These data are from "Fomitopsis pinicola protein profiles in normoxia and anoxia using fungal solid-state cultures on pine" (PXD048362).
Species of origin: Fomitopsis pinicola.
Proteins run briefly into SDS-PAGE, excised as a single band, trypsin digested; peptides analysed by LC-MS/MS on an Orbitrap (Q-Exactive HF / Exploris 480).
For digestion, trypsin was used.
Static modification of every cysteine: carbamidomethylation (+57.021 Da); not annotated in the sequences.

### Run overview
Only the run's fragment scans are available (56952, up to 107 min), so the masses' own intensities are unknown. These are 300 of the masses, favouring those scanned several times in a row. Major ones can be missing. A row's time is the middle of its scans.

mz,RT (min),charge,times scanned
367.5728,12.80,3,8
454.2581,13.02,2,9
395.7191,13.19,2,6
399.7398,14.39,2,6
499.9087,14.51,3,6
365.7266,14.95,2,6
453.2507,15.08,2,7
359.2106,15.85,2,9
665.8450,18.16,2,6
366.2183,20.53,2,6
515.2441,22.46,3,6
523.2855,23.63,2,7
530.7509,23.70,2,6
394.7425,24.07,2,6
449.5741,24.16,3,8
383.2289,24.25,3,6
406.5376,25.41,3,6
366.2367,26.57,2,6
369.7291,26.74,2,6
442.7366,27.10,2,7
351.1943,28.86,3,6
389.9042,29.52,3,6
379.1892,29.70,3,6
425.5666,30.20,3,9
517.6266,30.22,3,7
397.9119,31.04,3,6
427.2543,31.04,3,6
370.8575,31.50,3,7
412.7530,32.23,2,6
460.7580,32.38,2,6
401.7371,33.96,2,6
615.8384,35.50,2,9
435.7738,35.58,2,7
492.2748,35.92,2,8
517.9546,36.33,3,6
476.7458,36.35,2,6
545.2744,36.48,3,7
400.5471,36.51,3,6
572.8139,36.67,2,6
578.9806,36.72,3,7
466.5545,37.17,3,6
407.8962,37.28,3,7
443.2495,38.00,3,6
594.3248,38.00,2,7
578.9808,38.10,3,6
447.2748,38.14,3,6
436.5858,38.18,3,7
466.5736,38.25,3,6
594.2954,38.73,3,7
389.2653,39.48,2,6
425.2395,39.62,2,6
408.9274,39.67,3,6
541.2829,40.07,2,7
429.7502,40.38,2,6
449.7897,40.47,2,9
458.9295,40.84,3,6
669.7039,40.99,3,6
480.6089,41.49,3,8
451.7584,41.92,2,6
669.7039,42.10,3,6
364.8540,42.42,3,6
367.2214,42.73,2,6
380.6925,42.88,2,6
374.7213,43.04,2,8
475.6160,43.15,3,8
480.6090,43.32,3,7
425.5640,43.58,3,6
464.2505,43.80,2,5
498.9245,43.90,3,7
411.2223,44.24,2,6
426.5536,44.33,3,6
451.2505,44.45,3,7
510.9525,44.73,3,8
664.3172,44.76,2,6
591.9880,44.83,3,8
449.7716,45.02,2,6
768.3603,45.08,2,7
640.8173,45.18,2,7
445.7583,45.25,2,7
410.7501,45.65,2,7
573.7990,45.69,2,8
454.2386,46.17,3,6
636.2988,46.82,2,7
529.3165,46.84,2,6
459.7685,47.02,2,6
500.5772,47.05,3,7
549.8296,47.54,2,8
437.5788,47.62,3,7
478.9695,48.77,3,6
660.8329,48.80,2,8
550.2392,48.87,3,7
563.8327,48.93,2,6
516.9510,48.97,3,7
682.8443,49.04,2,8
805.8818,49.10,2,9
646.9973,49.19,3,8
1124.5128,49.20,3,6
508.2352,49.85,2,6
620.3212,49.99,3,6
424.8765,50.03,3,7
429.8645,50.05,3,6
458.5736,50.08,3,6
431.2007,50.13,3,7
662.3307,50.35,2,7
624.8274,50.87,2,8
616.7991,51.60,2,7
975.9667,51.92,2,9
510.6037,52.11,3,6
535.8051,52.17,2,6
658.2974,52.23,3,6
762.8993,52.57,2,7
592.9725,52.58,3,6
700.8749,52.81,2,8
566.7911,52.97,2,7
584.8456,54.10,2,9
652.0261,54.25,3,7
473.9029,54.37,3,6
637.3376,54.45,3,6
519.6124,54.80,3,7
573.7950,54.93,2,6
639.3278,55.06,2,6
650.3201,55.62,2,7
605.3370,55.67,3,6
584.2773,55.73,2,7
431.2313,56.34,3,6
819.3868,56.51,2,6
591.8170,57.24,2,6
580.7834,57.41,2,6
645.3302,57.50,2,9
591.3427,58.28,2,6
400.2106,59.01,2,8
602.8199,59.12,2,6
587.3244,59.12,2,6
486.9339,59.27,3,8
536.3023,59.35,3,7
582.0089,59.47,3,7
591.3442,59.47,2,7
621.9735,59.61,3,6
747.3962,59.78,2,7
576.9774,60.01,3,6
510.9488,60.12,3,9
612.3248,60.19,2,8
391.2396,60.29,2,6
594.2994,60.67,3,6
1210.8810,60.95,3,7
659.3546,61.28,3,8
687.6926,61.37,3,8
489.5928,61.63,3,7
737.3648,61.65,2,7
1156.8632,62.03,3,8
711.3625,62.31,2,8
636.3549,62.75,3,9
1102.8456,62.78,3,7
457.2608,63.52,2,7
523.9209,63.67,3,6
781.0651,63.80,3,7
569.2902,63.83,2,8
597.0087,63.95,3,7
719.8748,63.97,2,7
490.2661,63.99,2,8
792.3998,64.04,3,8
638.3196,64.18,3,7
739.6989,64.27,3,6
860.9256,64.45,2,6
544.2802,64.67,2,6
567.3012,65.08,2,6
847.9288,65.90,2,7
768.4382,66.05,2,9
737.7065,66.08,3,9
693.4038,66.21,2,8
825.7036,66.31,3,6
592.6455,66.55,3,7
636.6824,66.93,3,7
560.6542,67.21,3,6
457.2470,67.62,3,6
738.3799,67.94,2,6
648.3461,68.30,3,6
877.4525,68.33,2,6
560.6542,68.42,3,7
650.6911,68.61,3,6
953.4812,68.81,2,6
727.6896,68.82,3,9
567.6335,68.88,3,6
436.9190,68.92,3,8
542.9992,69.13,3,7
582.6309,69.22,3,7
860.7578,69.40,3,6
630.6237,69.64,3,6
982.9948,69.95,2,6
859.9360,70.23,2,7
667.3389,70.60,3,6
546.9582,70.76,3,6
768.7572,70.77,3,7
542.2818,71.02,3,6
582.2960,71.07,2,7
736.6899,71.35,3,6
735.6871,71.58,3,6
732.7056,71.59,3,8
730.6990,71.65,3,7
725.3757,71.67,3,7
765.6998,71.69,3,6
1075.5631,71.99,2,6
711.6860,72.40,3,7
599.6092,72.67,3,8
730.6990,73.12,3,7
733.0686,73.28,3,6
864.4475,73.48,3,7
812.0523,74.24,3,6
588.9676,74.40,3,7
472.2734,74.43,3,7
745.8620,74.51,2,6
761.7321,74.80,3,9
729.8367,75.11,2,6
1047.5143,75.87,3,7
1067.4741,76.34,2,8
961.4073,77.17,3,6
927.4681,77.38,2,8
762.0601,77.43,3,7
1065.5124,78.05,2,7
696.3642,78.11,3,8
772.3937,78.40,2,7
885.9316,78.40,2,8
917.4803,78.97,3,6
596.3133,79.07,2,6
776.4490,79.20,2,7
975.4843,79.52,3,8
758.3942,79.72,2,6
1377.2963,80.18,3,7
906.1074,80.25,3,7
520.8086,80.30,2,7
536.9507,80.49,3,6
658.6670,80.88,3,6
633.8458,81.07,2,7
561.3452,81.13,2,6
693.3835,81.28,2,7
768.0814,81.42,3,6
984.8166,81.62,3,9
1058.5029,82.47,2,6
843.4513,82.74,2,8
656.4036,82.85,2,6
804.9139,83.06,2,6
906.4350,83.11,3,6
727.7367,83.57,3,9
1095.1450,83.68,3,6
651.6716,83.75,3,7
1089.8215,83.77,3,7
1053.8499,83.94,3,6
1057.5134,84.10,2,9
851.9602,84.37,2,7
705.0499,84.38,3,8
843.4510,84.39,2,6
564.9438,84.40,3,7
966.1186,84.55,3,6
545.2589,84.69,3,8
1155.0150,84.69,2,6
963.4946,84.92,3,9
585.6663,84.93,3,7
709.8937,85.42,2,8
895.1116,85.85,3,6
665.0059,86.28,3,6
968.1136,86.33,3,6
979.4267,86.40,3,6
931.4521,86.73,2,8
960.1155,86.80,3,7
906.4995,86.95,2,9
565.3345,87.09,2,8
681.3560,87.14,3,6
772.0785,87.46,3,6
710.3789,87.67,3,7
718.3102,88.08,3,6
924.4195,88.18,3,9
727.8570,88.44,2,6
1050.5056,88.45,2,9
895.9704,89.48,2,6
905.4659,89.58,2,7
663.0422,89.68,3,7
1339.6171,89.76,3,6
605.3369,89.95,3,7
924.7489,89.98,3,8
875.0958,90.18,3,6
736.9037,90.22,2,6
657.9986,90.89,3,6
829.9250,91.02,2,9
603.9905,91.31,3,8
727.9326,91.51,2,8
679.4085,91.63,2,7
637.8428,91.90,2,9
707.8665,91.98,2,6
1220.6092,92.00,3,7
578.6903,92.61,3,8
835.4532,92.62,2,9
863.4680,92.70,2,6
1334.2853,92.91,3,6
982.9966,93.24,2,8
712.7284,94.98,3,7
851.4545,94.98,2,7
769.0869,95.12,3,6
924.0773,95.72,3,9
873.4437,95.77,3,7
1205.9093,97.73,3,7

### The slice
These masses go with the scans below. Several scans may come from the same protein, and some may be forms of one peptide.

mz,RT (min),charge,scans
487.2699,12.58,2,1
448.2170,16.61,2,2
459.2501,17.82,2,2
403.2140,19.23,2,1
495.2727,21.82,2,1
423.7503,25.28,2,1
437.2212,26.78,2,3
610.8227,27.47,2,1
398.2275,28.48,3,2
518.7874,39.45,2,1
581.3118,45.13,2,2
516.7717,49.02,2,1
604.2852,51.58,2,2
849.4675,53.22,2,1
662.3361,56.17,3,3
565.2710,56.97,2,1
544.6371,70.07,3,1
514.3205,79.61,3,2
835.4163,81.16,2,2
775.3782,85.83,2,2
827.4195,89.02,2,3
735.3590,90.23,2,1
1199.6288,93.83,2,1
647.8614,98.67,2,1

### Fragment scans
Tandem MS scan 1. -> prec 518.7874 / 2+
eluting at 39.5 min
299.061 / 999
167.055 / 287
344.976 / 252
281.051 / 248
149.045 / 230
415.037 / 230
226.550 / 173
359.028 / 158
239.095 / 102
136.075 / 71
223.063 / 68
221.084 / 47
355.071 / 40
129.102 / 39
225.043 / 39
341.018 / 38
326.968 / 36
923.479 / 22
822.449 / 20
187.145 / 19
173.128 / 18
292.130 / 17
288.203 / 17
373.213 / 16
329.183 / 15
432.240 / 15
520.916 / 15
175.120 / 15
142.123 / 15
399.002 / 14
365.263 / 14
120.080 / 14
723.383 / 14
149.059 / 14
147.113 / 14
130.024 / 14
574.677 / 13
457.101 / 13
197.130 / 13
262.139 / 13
Suggested sequence: ITVQYGLDK
Estimated confidence: 90%
Protein: MARVEL domain-containing protein (FOMPIDRAFT_1026303, S8DKN9, Fomitopsis schrenkii)
Identified fragments:
m/z 129.102: y1-H2O+
m/z 136.075: Y immonium
m/z 147.113: y1+
m/z 187.145: a2+
m/z 197.130: b2-H2O+
m/z 262.139: y2+
m/z 432.240: y4+
m/z 822.449: y7+
m/z 923.479: y8+

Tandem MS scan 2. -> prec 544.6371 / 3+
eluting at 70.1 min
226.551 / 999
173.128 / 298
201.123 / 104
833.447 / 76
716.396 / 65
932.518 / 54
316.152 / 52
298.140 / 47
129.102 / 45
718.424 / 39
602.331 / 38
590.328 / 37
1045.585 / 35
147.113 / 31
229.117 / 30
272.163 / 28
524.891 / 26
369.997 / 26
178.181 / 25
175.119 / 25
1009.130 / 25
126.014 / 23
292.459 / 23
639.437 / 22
Suggested sequence: SLDLSALVDKGSLGTR
Estimated confidence: 99%
Protein: SRP54-type proteins GTP-binding domain-containing protein (FOMPIDRAFT_1154568, S8ELF9, Fomitopsis schrenkii)
Identified fragments:
m/z 173.128: a2+
m/z 175.119: y1+
m/z 201.123: b2+
m/z 229.117: internal LD
m/z 272.163: internal LSA
m/z 298.140: b3-H2O+
m/z 316.152: b3+
m/z 590.328: y6+
m/z 602.331: y12++
m/z 716.396: y14++
m/z 718.424: y7+
m/z 833.447: y8+
m/z 932.518: y9+

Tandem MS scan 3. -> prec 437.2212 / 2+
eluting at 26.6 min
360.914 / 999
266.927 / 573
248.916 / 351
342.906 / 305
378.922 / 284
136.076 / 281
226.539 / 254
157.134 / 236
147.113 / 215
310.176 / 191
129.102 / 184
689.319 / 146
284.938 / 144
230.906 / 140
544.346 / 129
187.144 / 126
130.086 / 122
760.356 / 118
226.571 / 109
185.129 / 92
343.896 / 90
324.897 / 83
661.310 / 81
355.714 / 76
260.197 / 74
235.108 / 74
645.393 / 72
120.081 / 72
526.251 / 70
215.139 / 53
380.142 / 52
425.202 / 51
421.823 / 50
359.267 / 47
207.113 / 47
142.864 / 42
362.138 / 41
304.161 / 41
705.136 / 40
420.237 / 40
Suggested sequence: LAYTDYK
Estimated confidence: 99%
Protein: MARVEL domain-containing protein (FOMPIDRAFT_1026303, S8DKN9, Fomitopsis schrenkii)
Identified fragments:
m/z 129.102: y1-H2O+
m/z 130.086: y1-NH3+
m/z 136.076: Y immonium
m/z 147.113: y1+
m/z 157.134: a2+
m/z 185.129: b2+
m/z 310.176: y2+
m/z 380.142: internal YTD
m/z 425.202: y3+
m/z 526.251: y4+
m/z 689.319: y5+
m/z 760.356: y6+

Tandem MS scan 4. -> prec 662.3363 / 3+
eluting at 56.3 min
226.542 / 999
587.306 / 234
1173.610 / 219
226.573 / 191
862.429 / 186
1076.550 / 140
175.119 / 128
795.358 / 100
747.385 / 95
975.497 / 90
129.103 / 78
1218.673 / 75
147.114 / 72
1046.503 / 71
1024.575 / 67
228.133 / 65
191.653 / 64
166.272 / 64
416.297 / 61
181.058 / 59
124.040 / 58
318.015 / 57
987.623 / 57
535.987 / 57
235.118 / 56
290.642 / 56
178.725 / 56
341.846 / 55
Suggested sequence: QNDNLNLPTLDSEDIKR
Estimated confidence: 90%
Protein: NADP-dependent oxidoreductase domain-containing protein (FOMPIDRAFT_155282, S8FQX2, Fomitopsis schrenkii)
Identified fragments:
m/z 175.119: y1+
m/z 416.297: y3+
m/z 587.306: y10++
m/z 747.385: y6+
m/z 795.358: b7-NH3+
m/z 862.429: y7+
m/z 975.497: y8+
m/z 1076.550: y9+
m/z 1173.610: y10+

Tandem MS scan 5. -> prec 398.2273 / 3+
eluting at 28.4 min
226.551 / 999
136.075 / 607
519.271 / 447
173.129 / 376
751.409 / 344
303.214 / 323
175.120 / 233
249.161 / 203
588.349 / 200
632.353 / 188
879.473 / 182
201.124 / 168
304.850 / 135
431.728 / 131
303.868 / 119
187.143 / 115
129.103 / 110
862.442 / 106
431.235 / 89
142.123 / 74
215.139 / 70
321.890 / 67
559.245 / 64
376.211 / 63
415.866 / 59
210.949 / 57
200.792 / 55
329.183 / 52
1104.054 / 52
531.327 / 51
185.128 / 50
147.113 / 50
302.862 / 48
Suggested sequence: ITVQYGLDKR
Estimated confidence: 99%
Protein: MARVEL domain-containing protein (FOMPIDRAFT_1026303, S8DKN9, Fomitopsis schrenkii)
Identified fragments:
m/z 136.075: Y immonium
m/z 173.129: internal TV-CO
m/z 175.120: y1+
m/z 187.143: a2+
m/z 201.124: internal TV
m/z 215.139: b2+
m/z 303.214: y2+
m/z 329.183: internal TVQ
m/z 376.211: y6++
m/z 431.235: y7-H2O++
m/z 431.728: y7-NH3++
m/z 531.327: y4+
m/z 588.349: y5+
m/z 751.409: y6+
m/z 862.442: y7-NH3+
m/z 879.473: y7+

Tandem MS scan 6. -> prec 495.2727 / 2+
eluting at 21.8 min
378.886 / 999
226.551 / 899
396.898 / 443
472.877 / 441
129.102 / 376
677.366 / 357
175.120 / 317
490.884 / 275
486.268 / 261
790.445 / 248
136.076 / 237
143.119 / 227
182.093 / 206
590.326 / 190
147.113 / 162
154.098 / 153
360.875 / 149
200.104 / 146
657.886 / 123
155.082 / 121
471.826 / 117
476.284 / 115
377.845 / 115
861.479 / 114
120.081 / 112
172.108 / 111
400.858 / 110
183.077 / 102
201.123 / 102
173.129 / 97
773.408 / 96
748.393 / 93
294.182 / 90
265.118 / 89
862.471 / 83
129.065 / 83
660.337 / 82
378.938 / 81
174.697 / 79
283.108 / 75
Suggested sequence: QALSNSLTR
Estimated confidence: 99%
Protein: SRP54-type proteins GTP-binding domain-containing protein (FOMPIDRAFT_1154568, S8ELF9, Fomitopsis schrenkii)
Identified fragments:
m/z 172.108: a2+
m/z 175.120: y1+
m/z 182.093: b2-H2O+
m/z 183.077: b2-NH3+
m/z 200.104: b2+
m/z 476.284: y4+
m/z 486.268: parent-H2O++
m/z 590.326: y5+
m/z 660.337: y6-NH3+
m/z 677.366: y6+
m/z 773.408: y7-NH3+
m/z 790.445: y7+
m/z 861.479: y8+

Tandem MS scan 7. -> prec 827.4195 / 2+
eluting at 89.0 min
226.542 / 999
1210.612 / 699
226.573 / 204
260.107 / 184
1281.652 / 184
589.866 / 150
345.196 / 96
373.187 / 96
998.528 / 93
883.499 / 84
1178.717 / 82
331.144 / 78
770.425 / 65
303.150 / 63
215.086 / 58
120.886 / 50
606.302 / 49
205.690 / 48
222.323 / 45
Suggested sequence: AGMIAPDDITFAYLR
Estimated confidence: 90%
Protein: 3-isopropylmalate dehydratase (FOMPIDRAFT_1036341, S8E9Z5, Fomitopsis schrenkii)
Identified fragments:
m/z 260.107: b3+
m/z 345.196: a4+
m/z 373.187: b4+
m/z 770.425: y6+
m/z 883.499: y7+
m/z 998.528: y8+
m/z 1210.612: y10+
m/z 1281.652: y11+

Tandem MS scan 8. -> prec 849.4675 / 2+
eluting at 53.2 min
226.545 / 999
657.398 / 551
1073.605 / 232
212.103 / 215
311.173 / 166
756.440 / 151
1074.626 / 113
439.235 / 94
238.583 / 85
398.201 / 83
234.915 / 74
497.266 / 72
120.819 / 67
Suggested sequence: VSPNVQAM[Oxidation]VVPGSGLVK
Estimated confidence: 90%
Protein: 3-isopropylmalate dehydratase (FOMPIDRAFT_1036341, S8E9Z5, Fomitopsis schrenkii)
Identified fragments:
m/z 311.173: internal PNV
m/z 398.201: b4+
m/z 497.266: b5+
m/z 657.398: y7+
m/z 1073.605: y11+

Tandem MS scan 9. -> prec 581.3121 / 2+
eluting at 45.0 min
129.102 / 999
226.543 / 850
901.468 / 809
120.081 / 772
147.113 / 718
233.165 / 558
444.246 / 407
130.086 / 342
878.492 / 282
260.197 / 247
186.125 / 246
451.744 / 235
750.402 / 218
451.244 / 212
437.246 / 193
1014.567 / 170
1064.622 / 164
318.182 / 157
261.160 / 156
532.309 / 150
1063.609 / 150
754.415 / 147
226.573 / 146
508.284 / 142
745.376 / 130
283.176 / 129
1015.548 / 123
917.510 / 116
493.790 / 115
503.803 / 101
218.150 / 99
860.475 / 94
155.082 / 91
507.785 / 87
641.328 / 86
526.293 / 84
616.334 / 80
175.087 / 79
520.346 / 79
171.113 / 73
Suggested sequence: FLGVETAPEAK
Estimated confidence: 99%
Protein: 3-isopropylmalate dehydratase (FOMPIDRAFT_1036341, S8E9Z5, Fomitopsis schrenkii)
Identified fragments:
m/z 120.081: F immonium
m/z 129.102: y1-H2O+
m/z 130.086: y1-NH3+
m/z 147.113: y1+
m/z 171.113: internal LG
m/z 218.150: y2+
m/z 233.165: a2+
m/z 261.160: b2+
m/z 318.182: b3+
m/z 444.246: y4+
m/z 507.785: y10++
m/z 616.334: y6+
m/z 745.376: y7+
m/z 901.468: y9+
m/z 1014.567: y10+

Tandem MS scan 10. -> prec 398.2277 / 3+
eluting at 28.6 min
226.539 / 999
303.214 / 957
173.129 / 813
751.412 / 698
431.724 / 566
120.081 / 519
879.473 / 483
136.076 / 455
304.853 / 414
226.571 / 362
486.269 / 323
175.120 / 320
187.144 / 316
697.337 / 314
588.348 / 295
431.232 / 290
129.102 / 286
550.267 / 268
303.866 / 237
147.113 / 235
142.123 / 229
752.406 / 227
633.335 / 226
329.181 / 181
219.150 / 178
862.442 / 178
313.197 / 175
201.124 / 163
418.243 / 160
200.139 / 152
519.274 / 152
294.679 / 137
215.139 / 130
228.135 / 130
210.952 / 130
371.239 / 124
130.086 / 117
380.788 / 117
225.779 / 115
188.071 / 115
The same precursor as scan 5 and at about the same time. Shared peaks include scan 5's b2+, y1+, y2+, y5+, y6+ and y7+.
Suggested sequence: ITVQYGLDKR
Estimated confidence: 99%
Protein: MARVEL domain-containing protein (FOMPIDRAFT_1026303, S8DKN9, Fomitopsis schrenkii)
Identified fragments:
m/z 136.076: Y immonium
m/z 173.129: internal TV-CO
m/z 175.120: y1+
m/z 187.144: a2+
m/z 200.139: internal VQ-CO
m/z 201.124: internal TV
m/z 215.139: b2+
m/z 228.135: internal VQ
m/z 294.679: y5++
m/z 303.214: y2+
m/z 329.181: internal TVQ
m/z 418.243: y3+
m/z 431.232: y7-H2O++
m/z 431.724: y7-NH3++
m/z 588.348: y5+
m/z 751.412: y6+
m/z 862.442: y7-NH3+
m/z 879.473: y7+

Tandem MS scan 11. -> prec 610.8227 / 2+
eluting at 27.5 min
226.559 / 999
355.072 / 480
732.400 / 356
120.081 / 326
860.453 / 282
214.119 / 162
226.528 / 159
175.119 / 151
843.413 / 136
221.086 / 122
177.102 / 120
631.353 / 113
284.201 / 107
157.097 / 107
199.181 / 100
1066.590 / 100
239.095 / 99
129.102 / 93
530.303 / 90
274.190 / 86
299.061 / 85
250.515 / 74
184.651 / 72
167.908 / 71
Suggested sequence: VGGFQTTNAAVR
Estimated confidence: 99%
Protein: SRP54-type proteins GTP-binding domain-containing protein (FOMPIDRAFT_1154568, S8ELF9, Fomitopsis schrenkii)
Identified fragments:
m/z 120.081: F immonium
m/z 129.102: a2+
m/z 157.097: b2+
m/z 175.119: y1+
m/z 214.119: b3+
m/z 274.190: y2+
m/z 530.303: y5+
m/z 631.353: y6+
m/z 732.400: y7+
m/z 860.453: y8+

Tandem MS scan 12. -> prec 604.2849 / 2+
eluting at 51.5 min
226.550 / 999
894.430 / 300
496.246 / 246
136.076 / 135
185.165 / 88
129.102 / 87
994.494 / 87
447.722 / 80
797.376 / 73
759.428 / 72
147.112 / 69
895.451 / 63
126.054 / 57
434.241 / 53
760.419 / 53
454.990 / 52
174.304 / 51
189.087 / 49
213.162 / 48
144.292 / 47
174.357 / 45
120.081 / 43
Suggested sequence: ESPPFSETWK
Estimated confidence: 99%
Protein: NADP-dependent oxidoreductase domain-containing protein (FOMPIDRAFT_155282, S8FQX2, Fomitopsis schrenkii)
Identified fragments:
m/z 120.081: F immonium
m/z 129.102: y1-H2O+
m/z 147.112: y1+
m/z 189.087: a2+
m/z 434.241: y3+
m/z 447.722: y7++
m/z 496.246: y8++
m/z 797.376: y6+
m/z 894.430: y7+

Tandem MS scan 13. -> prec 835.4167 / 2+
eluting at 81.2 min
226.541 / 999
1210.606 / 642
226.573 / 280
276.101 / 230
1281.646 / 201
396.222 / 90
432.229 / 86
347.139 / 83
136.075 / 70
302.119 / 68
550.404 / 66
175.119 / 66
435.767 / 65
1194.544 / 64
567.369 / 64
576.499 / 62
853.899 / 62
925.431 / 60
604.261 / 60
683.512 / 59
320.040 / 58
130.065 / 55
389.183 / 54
Compared with scan 7, the neutral mass is about 15.99 Da heavier. The peaks in common include scan 7's y10+ and y11+. Moved by the same mass: scan 7's b3+ to 276.101, b4+ to 389.183.
Suggested sequence: AGM[Oxidation]IAPDDITFAYLR
Estimated confidence: 90%
Protein: 3-isopropylmalate dehydratase (FOMPIDRAFT_1036341, S8E9Z5, Fomitopsis schrenkii)
Identified fragments:
m/z 136.075: Y immonium
m/z 175.119: y1+
m/z 276.101: b3+
m/z 389.183: b4+
m/z 396.222: b5-CH4SO+
m/z 1210.606: y10+
m/z 1281.646: y11+

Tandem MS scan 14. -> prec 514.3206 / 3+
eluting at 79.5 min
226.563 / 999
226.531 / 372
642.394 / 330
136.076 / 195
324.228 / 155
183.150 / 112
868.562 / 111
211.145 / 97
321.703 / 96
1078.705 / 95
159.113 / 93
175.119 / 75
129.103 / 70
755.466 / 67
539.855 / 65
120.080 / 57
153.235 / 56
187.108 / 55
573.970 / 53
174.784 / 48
Suggested sequence: VSYLPLIIPEIKR
Estimated confidence: 99%
Protein: Autophagy protein 5 (FOMPIDRAFT_1039826, S8G3X5, Fomitopsis schrenkii)
Identified fragments:
m/z 136.076: Y immonium
m/z 159.113: a2+
m/z 175.119: y1+
m/z 187.108: b2+
m/z 321.703: y5++
m/z 324.228: internal LPL
m/z 539.855: y9++
m/z 642.394: y5+
m/z 868.562: y7+
m/z 1078.705: y9+

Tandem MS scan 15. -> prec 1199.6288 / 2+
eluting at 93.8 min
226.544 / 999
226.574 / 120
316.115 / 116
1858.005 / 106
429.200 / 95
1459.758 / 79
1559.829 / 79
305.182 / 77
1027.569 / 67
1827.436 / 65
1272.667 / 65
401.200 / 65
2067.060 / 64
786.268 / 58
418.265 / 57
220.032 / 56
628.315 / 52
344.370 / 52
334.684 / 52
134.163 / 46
Suggested sequence: AEDILPTVTWGTSPQDVVAITGK
Estimated confidence: 90%
Protein: 3-isopropylmalate dehydratase (FOMPIDRAFT_1036341, S8E9Z5, Fomitopsis schrenkii)
Identified fragments:
m/z 305.182: y3+
m/z 316.115: b3+
m/z 401.200: a4+
m/z 418.265: y4+
m/z 429.200: b4+
m/z 1027.569: y10+
m/z 1272.667: y13+
m/z 1559.829: y15+

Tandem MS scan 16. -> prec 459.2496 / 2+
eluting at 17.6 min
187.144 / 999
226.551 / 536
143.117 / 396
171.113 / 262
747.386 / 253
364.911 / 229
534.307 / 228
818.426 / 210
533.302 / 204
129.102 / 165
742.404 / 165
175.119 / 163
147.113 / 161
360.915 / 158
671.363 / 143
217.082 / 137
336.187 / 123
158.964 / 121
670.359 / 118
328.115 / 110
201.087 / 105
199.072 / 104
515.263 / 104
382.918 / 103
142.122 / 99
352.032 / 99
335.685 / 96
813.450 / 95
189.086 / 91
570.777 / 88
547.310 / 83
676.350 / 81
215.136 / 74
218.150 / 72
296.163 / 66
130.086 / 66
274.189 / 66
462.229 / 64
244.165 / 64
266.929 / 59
Suggested sequence: VAAESELAK
Estimated confidence: 95%
Protein: Endoplasmic reticulum transmembrane protein (FOMPIDRAFT_1164768, S8E699, Fomitopsis schrenkii)
Identified fragments:
m/z 129.102: y1-H2O+
m/z 130.086: y1-NH3+
m/z 143.117: a2+
m/z 147.113: y1+
m/z 171.113: b2+
m/z 218.150: y2+
m/z 547.310: y5+
m/z 676.350: y6+
m/z 747.386: y7+
m/z 818.426: y8+

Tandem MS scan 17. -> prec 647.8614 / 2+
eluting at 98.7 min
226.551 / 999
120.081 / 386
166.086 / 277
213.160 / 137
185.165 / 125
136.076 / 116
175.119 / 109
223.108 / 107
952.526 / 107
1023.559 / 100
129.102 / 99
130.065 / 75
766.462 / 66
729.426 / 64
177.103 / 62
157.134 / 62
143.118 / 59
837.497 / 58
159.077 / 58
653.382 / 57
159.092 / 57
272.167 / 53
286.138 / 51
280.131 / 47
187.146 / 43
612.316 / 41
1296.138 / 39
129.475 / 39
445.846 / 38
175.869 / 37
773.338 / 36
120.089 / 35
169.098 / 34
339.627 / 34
Suggested sequence: TGLADALFFALR
Estimated confidence: 99%
Protein: 3-isopropylmalate dehydratase (FOMPIDRAFT_1036341, S8E9Z5, Fomitopsis schrenkii)
Identified fragments:
m/z 120.081: F immonium
m/z 159.077: b2+
m/z 175.119: y1+
m/z 653.382: y5+
m/z 766.462: y6+
m/z 837.497: y7+
m/z 952.526: y8+
m/z 1023.559: y9+

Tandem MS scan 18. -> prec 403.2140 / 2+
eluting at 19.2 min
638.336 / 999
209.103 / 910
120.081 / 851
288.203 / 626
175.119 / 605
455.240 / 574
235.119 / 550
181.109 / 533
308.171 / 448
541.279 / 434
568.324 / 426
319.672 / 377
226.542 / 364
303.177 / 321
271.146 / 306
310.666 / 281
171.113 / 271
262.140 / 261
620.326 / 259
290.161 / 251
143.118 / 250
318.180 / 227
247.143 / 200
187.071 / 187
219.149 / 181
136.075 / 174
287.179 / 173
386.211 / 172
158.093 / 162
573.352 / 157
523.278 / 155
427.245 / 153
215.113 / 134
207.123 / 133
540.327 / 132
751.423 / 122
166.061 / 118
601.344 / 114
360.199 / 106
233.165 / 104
Suggested sequence: AYRPIEG
Estimated confidence: 30%
Protein: MARVEL domain-containing protein (FOMPIDRAFT_1026303, S8DKN9, Fomitopsis schrenkii), if the peptide is right
Identified fragments:
m/z 136.075: Y immonium
m/z 187.071: y2-H2O+
m/z 573.352: a5+
m/z 601.344: b5+
Likely also present: HAVFLPHTAGR [z=3] - y1+ 175.119, b2+ 209.103, y3+ 303.177, b3+ 308.171, b4+ 455.240, b5+ 568.324, y6+ 638.336, y7+ 751.423

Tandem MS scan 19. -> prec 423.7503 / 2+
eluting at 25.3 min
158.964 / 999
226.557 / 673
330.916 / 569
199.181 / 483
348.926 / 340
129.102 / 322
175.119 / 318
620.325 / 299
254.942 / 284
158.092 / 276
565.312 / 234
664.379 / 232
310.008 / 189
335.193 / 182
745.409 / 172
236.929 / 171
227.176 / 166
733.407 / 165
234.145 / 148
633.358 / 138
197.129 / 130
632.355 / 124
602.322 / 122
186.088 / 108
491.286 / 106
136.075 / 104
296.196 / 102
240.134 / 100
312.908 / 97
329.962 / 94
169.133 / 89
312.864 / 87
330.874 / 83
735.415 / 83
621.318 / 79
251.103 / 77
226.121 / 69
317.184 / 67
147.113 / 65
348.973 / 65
Suggested sequence: LLEGVTSK
Estimated confidence: 99%
Protein: 3-isopropylmalate dehydratase (FOMPIDRAFT_1036341, S8E9Z5, Fomitopsis schrenkii)
Identified fragments:
m/z 129.102: y1-H2O+
m/z 147.113: y1+
m/z 199.181: a2+
m/z 227.176: b2+
m/z 234.145: y2+
m/z 317.184: y3-H2O+
m/z 335.193: y3+
m/z 491.286: y5+
m/z 602.322: y6-H2O+
m/z 620.325: y6+
m/z 733.407: y7+

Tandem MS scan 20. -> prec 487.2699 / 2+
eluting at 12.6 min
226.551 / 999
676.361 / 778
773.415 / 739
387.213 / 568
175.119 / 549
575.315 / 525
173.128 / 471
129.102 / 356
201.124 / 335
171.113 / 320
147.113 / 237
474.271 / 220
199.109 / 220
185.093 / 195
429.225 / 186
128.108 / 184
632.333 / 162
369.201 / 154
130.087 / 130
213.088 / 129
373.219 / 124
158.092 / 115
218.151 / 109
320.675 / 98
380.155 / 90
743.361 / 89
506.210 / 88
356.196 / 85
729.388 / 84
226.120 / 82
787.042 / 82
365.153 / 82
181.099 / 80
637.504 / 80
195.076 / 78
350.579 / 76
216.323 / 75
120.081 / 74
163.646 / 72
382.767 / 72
Suggested sequence: VTPTTTPTR
Estimated confidence: 99%
Protein: Autophagy protein 5 (FOMPIDRAFT_1039826, S8G3X5, Fomitopsis schrenkii)
Identified fragments:
m/z 158.092: y1-NH3+
m/z 171.113: internal TP-CO
m/z 173.128: a2+
m/z 175.119: y1+
m/z 181.099: internal TP-H2O
m/z 199.109: internal TP
m/z 201.124: b2+
m/z 356.196: y3-NH3+
m/z 373.219: y3+
m/z 387.213: y7++
m/z 429.225: y8-NH3++
m/z 474.271: y4+
m/z 575.315: y5+
m/z 676.361: y6+
m/z 773.415: y7+

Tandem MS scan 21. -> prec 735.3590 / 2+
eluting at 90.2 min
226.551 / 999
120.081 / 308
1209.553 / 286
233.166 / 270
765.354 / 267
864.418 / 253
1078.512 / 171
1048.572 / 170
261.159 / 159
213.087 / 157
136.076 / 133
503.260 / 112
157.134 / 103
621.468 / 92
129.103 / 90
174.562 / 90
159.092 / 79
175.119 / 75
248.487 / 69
Suggested sequence: FLMDVVFDEAGAR
Estimated confidence: 99%
Protein: Autophagy protein 5 (FOMPIDRAFT_1039826, S8G3X5, Fomitopsis schrenkii)
Identified fragments:
m/z 120.081: F immonium
m/z 175.119: y1+
m/z 233.166: a2+
m/z 261.159: b2+
m/z 503.260: y5+
m/z 765.354: y7+
m/z 864.418: y8+
m/z 1078.512: y10+
m/z 1209.553: y11+

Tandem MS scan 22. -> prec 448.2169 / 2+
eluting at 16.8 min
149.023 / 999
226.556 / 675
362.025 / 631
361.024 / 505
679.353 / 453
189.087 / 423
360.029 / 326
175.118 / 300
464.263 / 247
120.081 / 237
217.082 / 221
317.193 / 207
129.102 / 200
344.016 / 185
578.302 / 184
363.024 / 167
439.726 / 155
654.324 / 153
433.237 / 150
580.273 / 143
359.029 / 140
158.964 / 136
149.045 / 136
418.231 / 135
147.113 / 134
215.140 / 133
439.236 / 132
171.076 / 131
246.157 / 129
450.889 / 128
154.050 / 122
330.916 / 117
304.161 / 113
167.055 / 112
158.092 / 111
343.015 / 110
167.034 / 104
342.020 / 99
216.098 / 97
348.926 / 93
Suggested sequence: SETNFAAR
Estimated confidence: 99%
Protein: Endoplasmic reticulum transmembrane protein (FOMPIDRAFT_1164768, S8E699, Fomitopsis schrenkii)
Identified fragments:
m/z 120.081: F immonium
m/z 158.092: y1-NH3+
m/z 175.118: y1+
m/z 189.087: a2+
m/z 217.082: b2+
m/z 246.157: y2+
m/z 317.193: y3+
m/z 464.263: y4+
m/z 578.302: y5+
m/z 679.353: y6+

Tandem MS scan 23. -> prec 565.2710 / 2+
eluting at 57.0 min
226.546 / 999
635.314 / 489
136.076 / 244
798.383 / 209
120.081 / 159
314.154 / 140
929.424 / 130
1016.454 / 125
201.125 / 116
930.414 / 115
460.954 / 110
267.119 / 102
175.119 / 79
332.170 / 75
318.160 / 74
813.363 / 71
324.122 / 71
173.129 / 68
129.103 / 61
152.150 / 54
Suggested sequence: LSMYPSFER
Estimated confidence: 99%
Protein: MARVEL domain-containing protein (FOMPIDRAFT_1026303, S8DKN9, Fomitopsis schrenkii)
Identified fragments:
m/z 120.081: F immonium
m/z 136.076: Y immonium
m/z 173.129: a2+
m/z 175.119: y1+
m/z 201.125: b2+
m/z 314.154: b3-H2O+
m/z 318.160: y5++
m/z 332.170: b3+
m/z 635.314: y5+
m/z 798.383: y6+
m/z 929.424: y7+
m/z 1016.454: y8+

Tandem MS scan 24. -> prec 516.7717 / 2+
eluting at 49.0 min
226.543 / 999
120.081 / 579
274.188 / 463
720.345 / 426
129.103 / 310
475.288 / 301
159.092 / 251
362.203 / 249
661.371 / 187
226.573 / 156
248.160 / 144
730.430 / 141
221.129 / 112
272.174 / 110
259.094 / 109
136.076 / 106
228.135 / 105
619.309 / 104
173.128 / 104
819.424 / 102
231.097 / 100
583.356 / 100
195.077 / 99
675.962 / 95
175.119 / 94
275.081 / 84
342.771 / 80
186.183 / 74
Suggested sequence: EELWINTK
Estimated confidence: 99%
Protein: NADP-dependent oxidoreductase domain-containing protein (FOMPIDRAFT_155282, S8FQX2, Fomitopsis schrenkii)
Identified fragments:
m/z 129.103: y1-H2O+
m/z 159.092: W immonium
m/z 231.097: a2+
m/z 248.160: y2+
m/z 259.094: b2+
m/z 362.203: y3+
m/z 475.288: y4+
m/z 661.371: y5+
Likely also present: KGVAINFVTTEDVR [z=3] - y1+ 175.119, y2+ 274.188, b6+ 583.356, y5+ 619.309, b7+ 730.430, y7+ 819.424

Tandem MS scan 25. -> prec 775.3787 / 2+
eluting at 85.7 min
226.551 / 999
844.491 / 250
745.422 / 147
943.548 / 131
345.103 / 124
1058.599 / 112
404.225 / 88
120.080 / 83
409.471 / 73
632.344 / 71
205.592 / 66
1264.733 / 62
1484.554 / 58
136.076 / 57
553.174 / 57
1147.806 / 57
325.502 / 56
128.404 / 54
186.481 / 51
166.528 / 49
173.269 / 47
Suggested sequence: DNDFDVVLIDTAGR
Estimated confidence: 99%
Protein: SRP54-type proteins GTP-binding domain-containing protein (FOMPIDRAFT_1154568, S8ELF9, Fomitopsis schrenkii)
Identified fragments:
m/z 120.080: F immonium
m/z 345.103: b3+
m/z 404.225: y4+
m/z 632.344: y6+
m/z 745.422: y7+
m/z 844.491: y8+
m/z 943.548: y9+
m/z 1058.599: y10+

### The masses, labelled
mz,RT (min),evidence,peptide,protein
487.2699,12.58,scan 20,VTPTTTPTR,Autophagy protein 5 (S8G3X5)
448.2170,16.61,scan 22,SETNFAAR,Endoplasmic reticulum transmembrane protein (S8E699)
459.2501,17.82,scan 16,VAAESELAK,Endoplasmic reticulum transmembrane protein (S8E699)
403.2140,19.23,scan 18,AYRPIEG (only a guess),"MARVEL domain-containing protein (S8DKN9), if the peptide is right"
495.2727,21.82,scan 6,QALSNSLTR,SRP54-type proteins GTP-binding domain-containing protein (S8ELF9)
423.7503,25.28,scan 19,LLEGVTSK,3-isopropylmalate dehydratase (S8E9Z5)
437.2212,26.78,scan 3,LAYTDYK,MARVEL domain-containing protein (S8DKN9)
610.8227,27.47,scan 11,VGGFQTTNAAVR,SRP54-type proteins GTP-binding domain-containing protein (S8ELF9)
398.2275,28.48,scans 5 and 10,ITVQYGLDKR,MARVEL domain-containing protein (S8DKN9)
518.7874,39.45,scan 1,ITVQYGLDK,MARVEL domain-containing protein (S8DKN9)
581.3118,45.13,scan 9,FLGVETAPEAK,3-isopropylmalate dehydratase (S8E9Z5)
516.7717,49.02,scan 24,EELWINTK,NADP-dependent oxidoreductase domain-containing protein (S8FQX2)
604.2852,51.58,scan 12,ESPPFSETWK,NADP-dependent oxidoreductase domain-containing protein (S8FQX2)
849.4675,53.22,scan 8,VSPNVQAM[Oxidation]VVPGSGLVK,3-isopropylmalate dehydratase (S8E9Z5)
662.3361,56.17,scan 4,QNDNLNLPTLDSEDIKR,NADP-dependent oxidoreductase domain-containing protein (S8FQX2)
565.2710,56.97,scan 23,LSMYPSFER,MARVEL domain-containing protein (S8DKN9)
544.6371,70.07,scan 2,SLDLSALVDKGSLGTR,SRP54-type proteins GTP-binding domain-containing protein (S8ELF9)
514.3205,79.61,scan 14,VSYLPLIIPEIKR,Autophagy protein 5 (S8G3X5)
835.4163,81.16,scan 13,AGM[Oxidation]IAPDDITFAYLR,3-isopropylmalate dehydratase (S8E9Z5)
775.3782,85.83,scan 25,DNDFDVVLIDTAGR,SRP54-type proteins GTP-binding domain-containing protein (S8ELF9)
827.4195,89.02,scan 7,AGMIAPDDITFAYLR,3-isopropylmalate dehydratase (S8E9Z5)
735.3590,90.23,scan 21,FLMDVVFDEAGAR,Autophagy protein 5 (S8G3X5)
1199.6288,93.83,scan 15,AEDILPTVTWGTSPQDVVAITGK,3-isopropylmalate dehydratase (S8E9Z5)
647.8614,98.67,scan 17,TGLADALFFALR,3-isopropylmalate dehydratase (S8E9Z5)

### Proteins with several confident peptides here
- Scans 1, 3, 5, 10 and 23: 4 peptides of MARVEL domain-containing protein (FOMPIDRAFT_1026303, S8DKN9, Fomitopsis schrenkii). These scans cover residues 42-51, 68-74 and 159-167 of its 216 residues. Scan 18 may belong here too.
- Scans 2, 6, 11 and 25: 4 peptides of SRP54-type proteins GTP-binding domain-containing protein (FOMPIDRAFT_1154568, S8ELF9, Fomitopsis schrenkii). These scans cover residues 278-293, 394-414 and 537-550 of its 666 residues.
- Scans 4, 12 and 24: 3 peptides of NADP-dependent oxidoreductase domain-containing protein (FOMPIDRAFT_155282, S8FQX2, Fomitopsis schrenkii). These scans cover residues 73-80, 148-157 and 272-288 of its 324 residues.
- Scans 7, 8, 9, 13, 15, 17 and 19: 6 peptides of 3-isopropylmalate dehydratase (FOMPIDRAFT_1036341, S8E9Z5, Fomitopsis schrenkii). These scans cover residues 186-193, 242-256, 293-315, 383-399, 481-491 and 571-582 of its 757 residues.
- Scans 14, 20 and 21: 3 peptides of Autophagy protein 5 (FOMPIDRAFT_1039826, S8G3X5, Fomitopsis schrenkii). These scans cover residues 61-86 and 209-217 of its 346 residues.
- Scans 16 and 22: 2 peptides of Endoplasmic reticulum transmembrane protein (FOMPIDRAFT_1164768, S8E699, Fomitopsis schrenkii). These scans cover residues 72-80 and 91-98 of its 211 residues.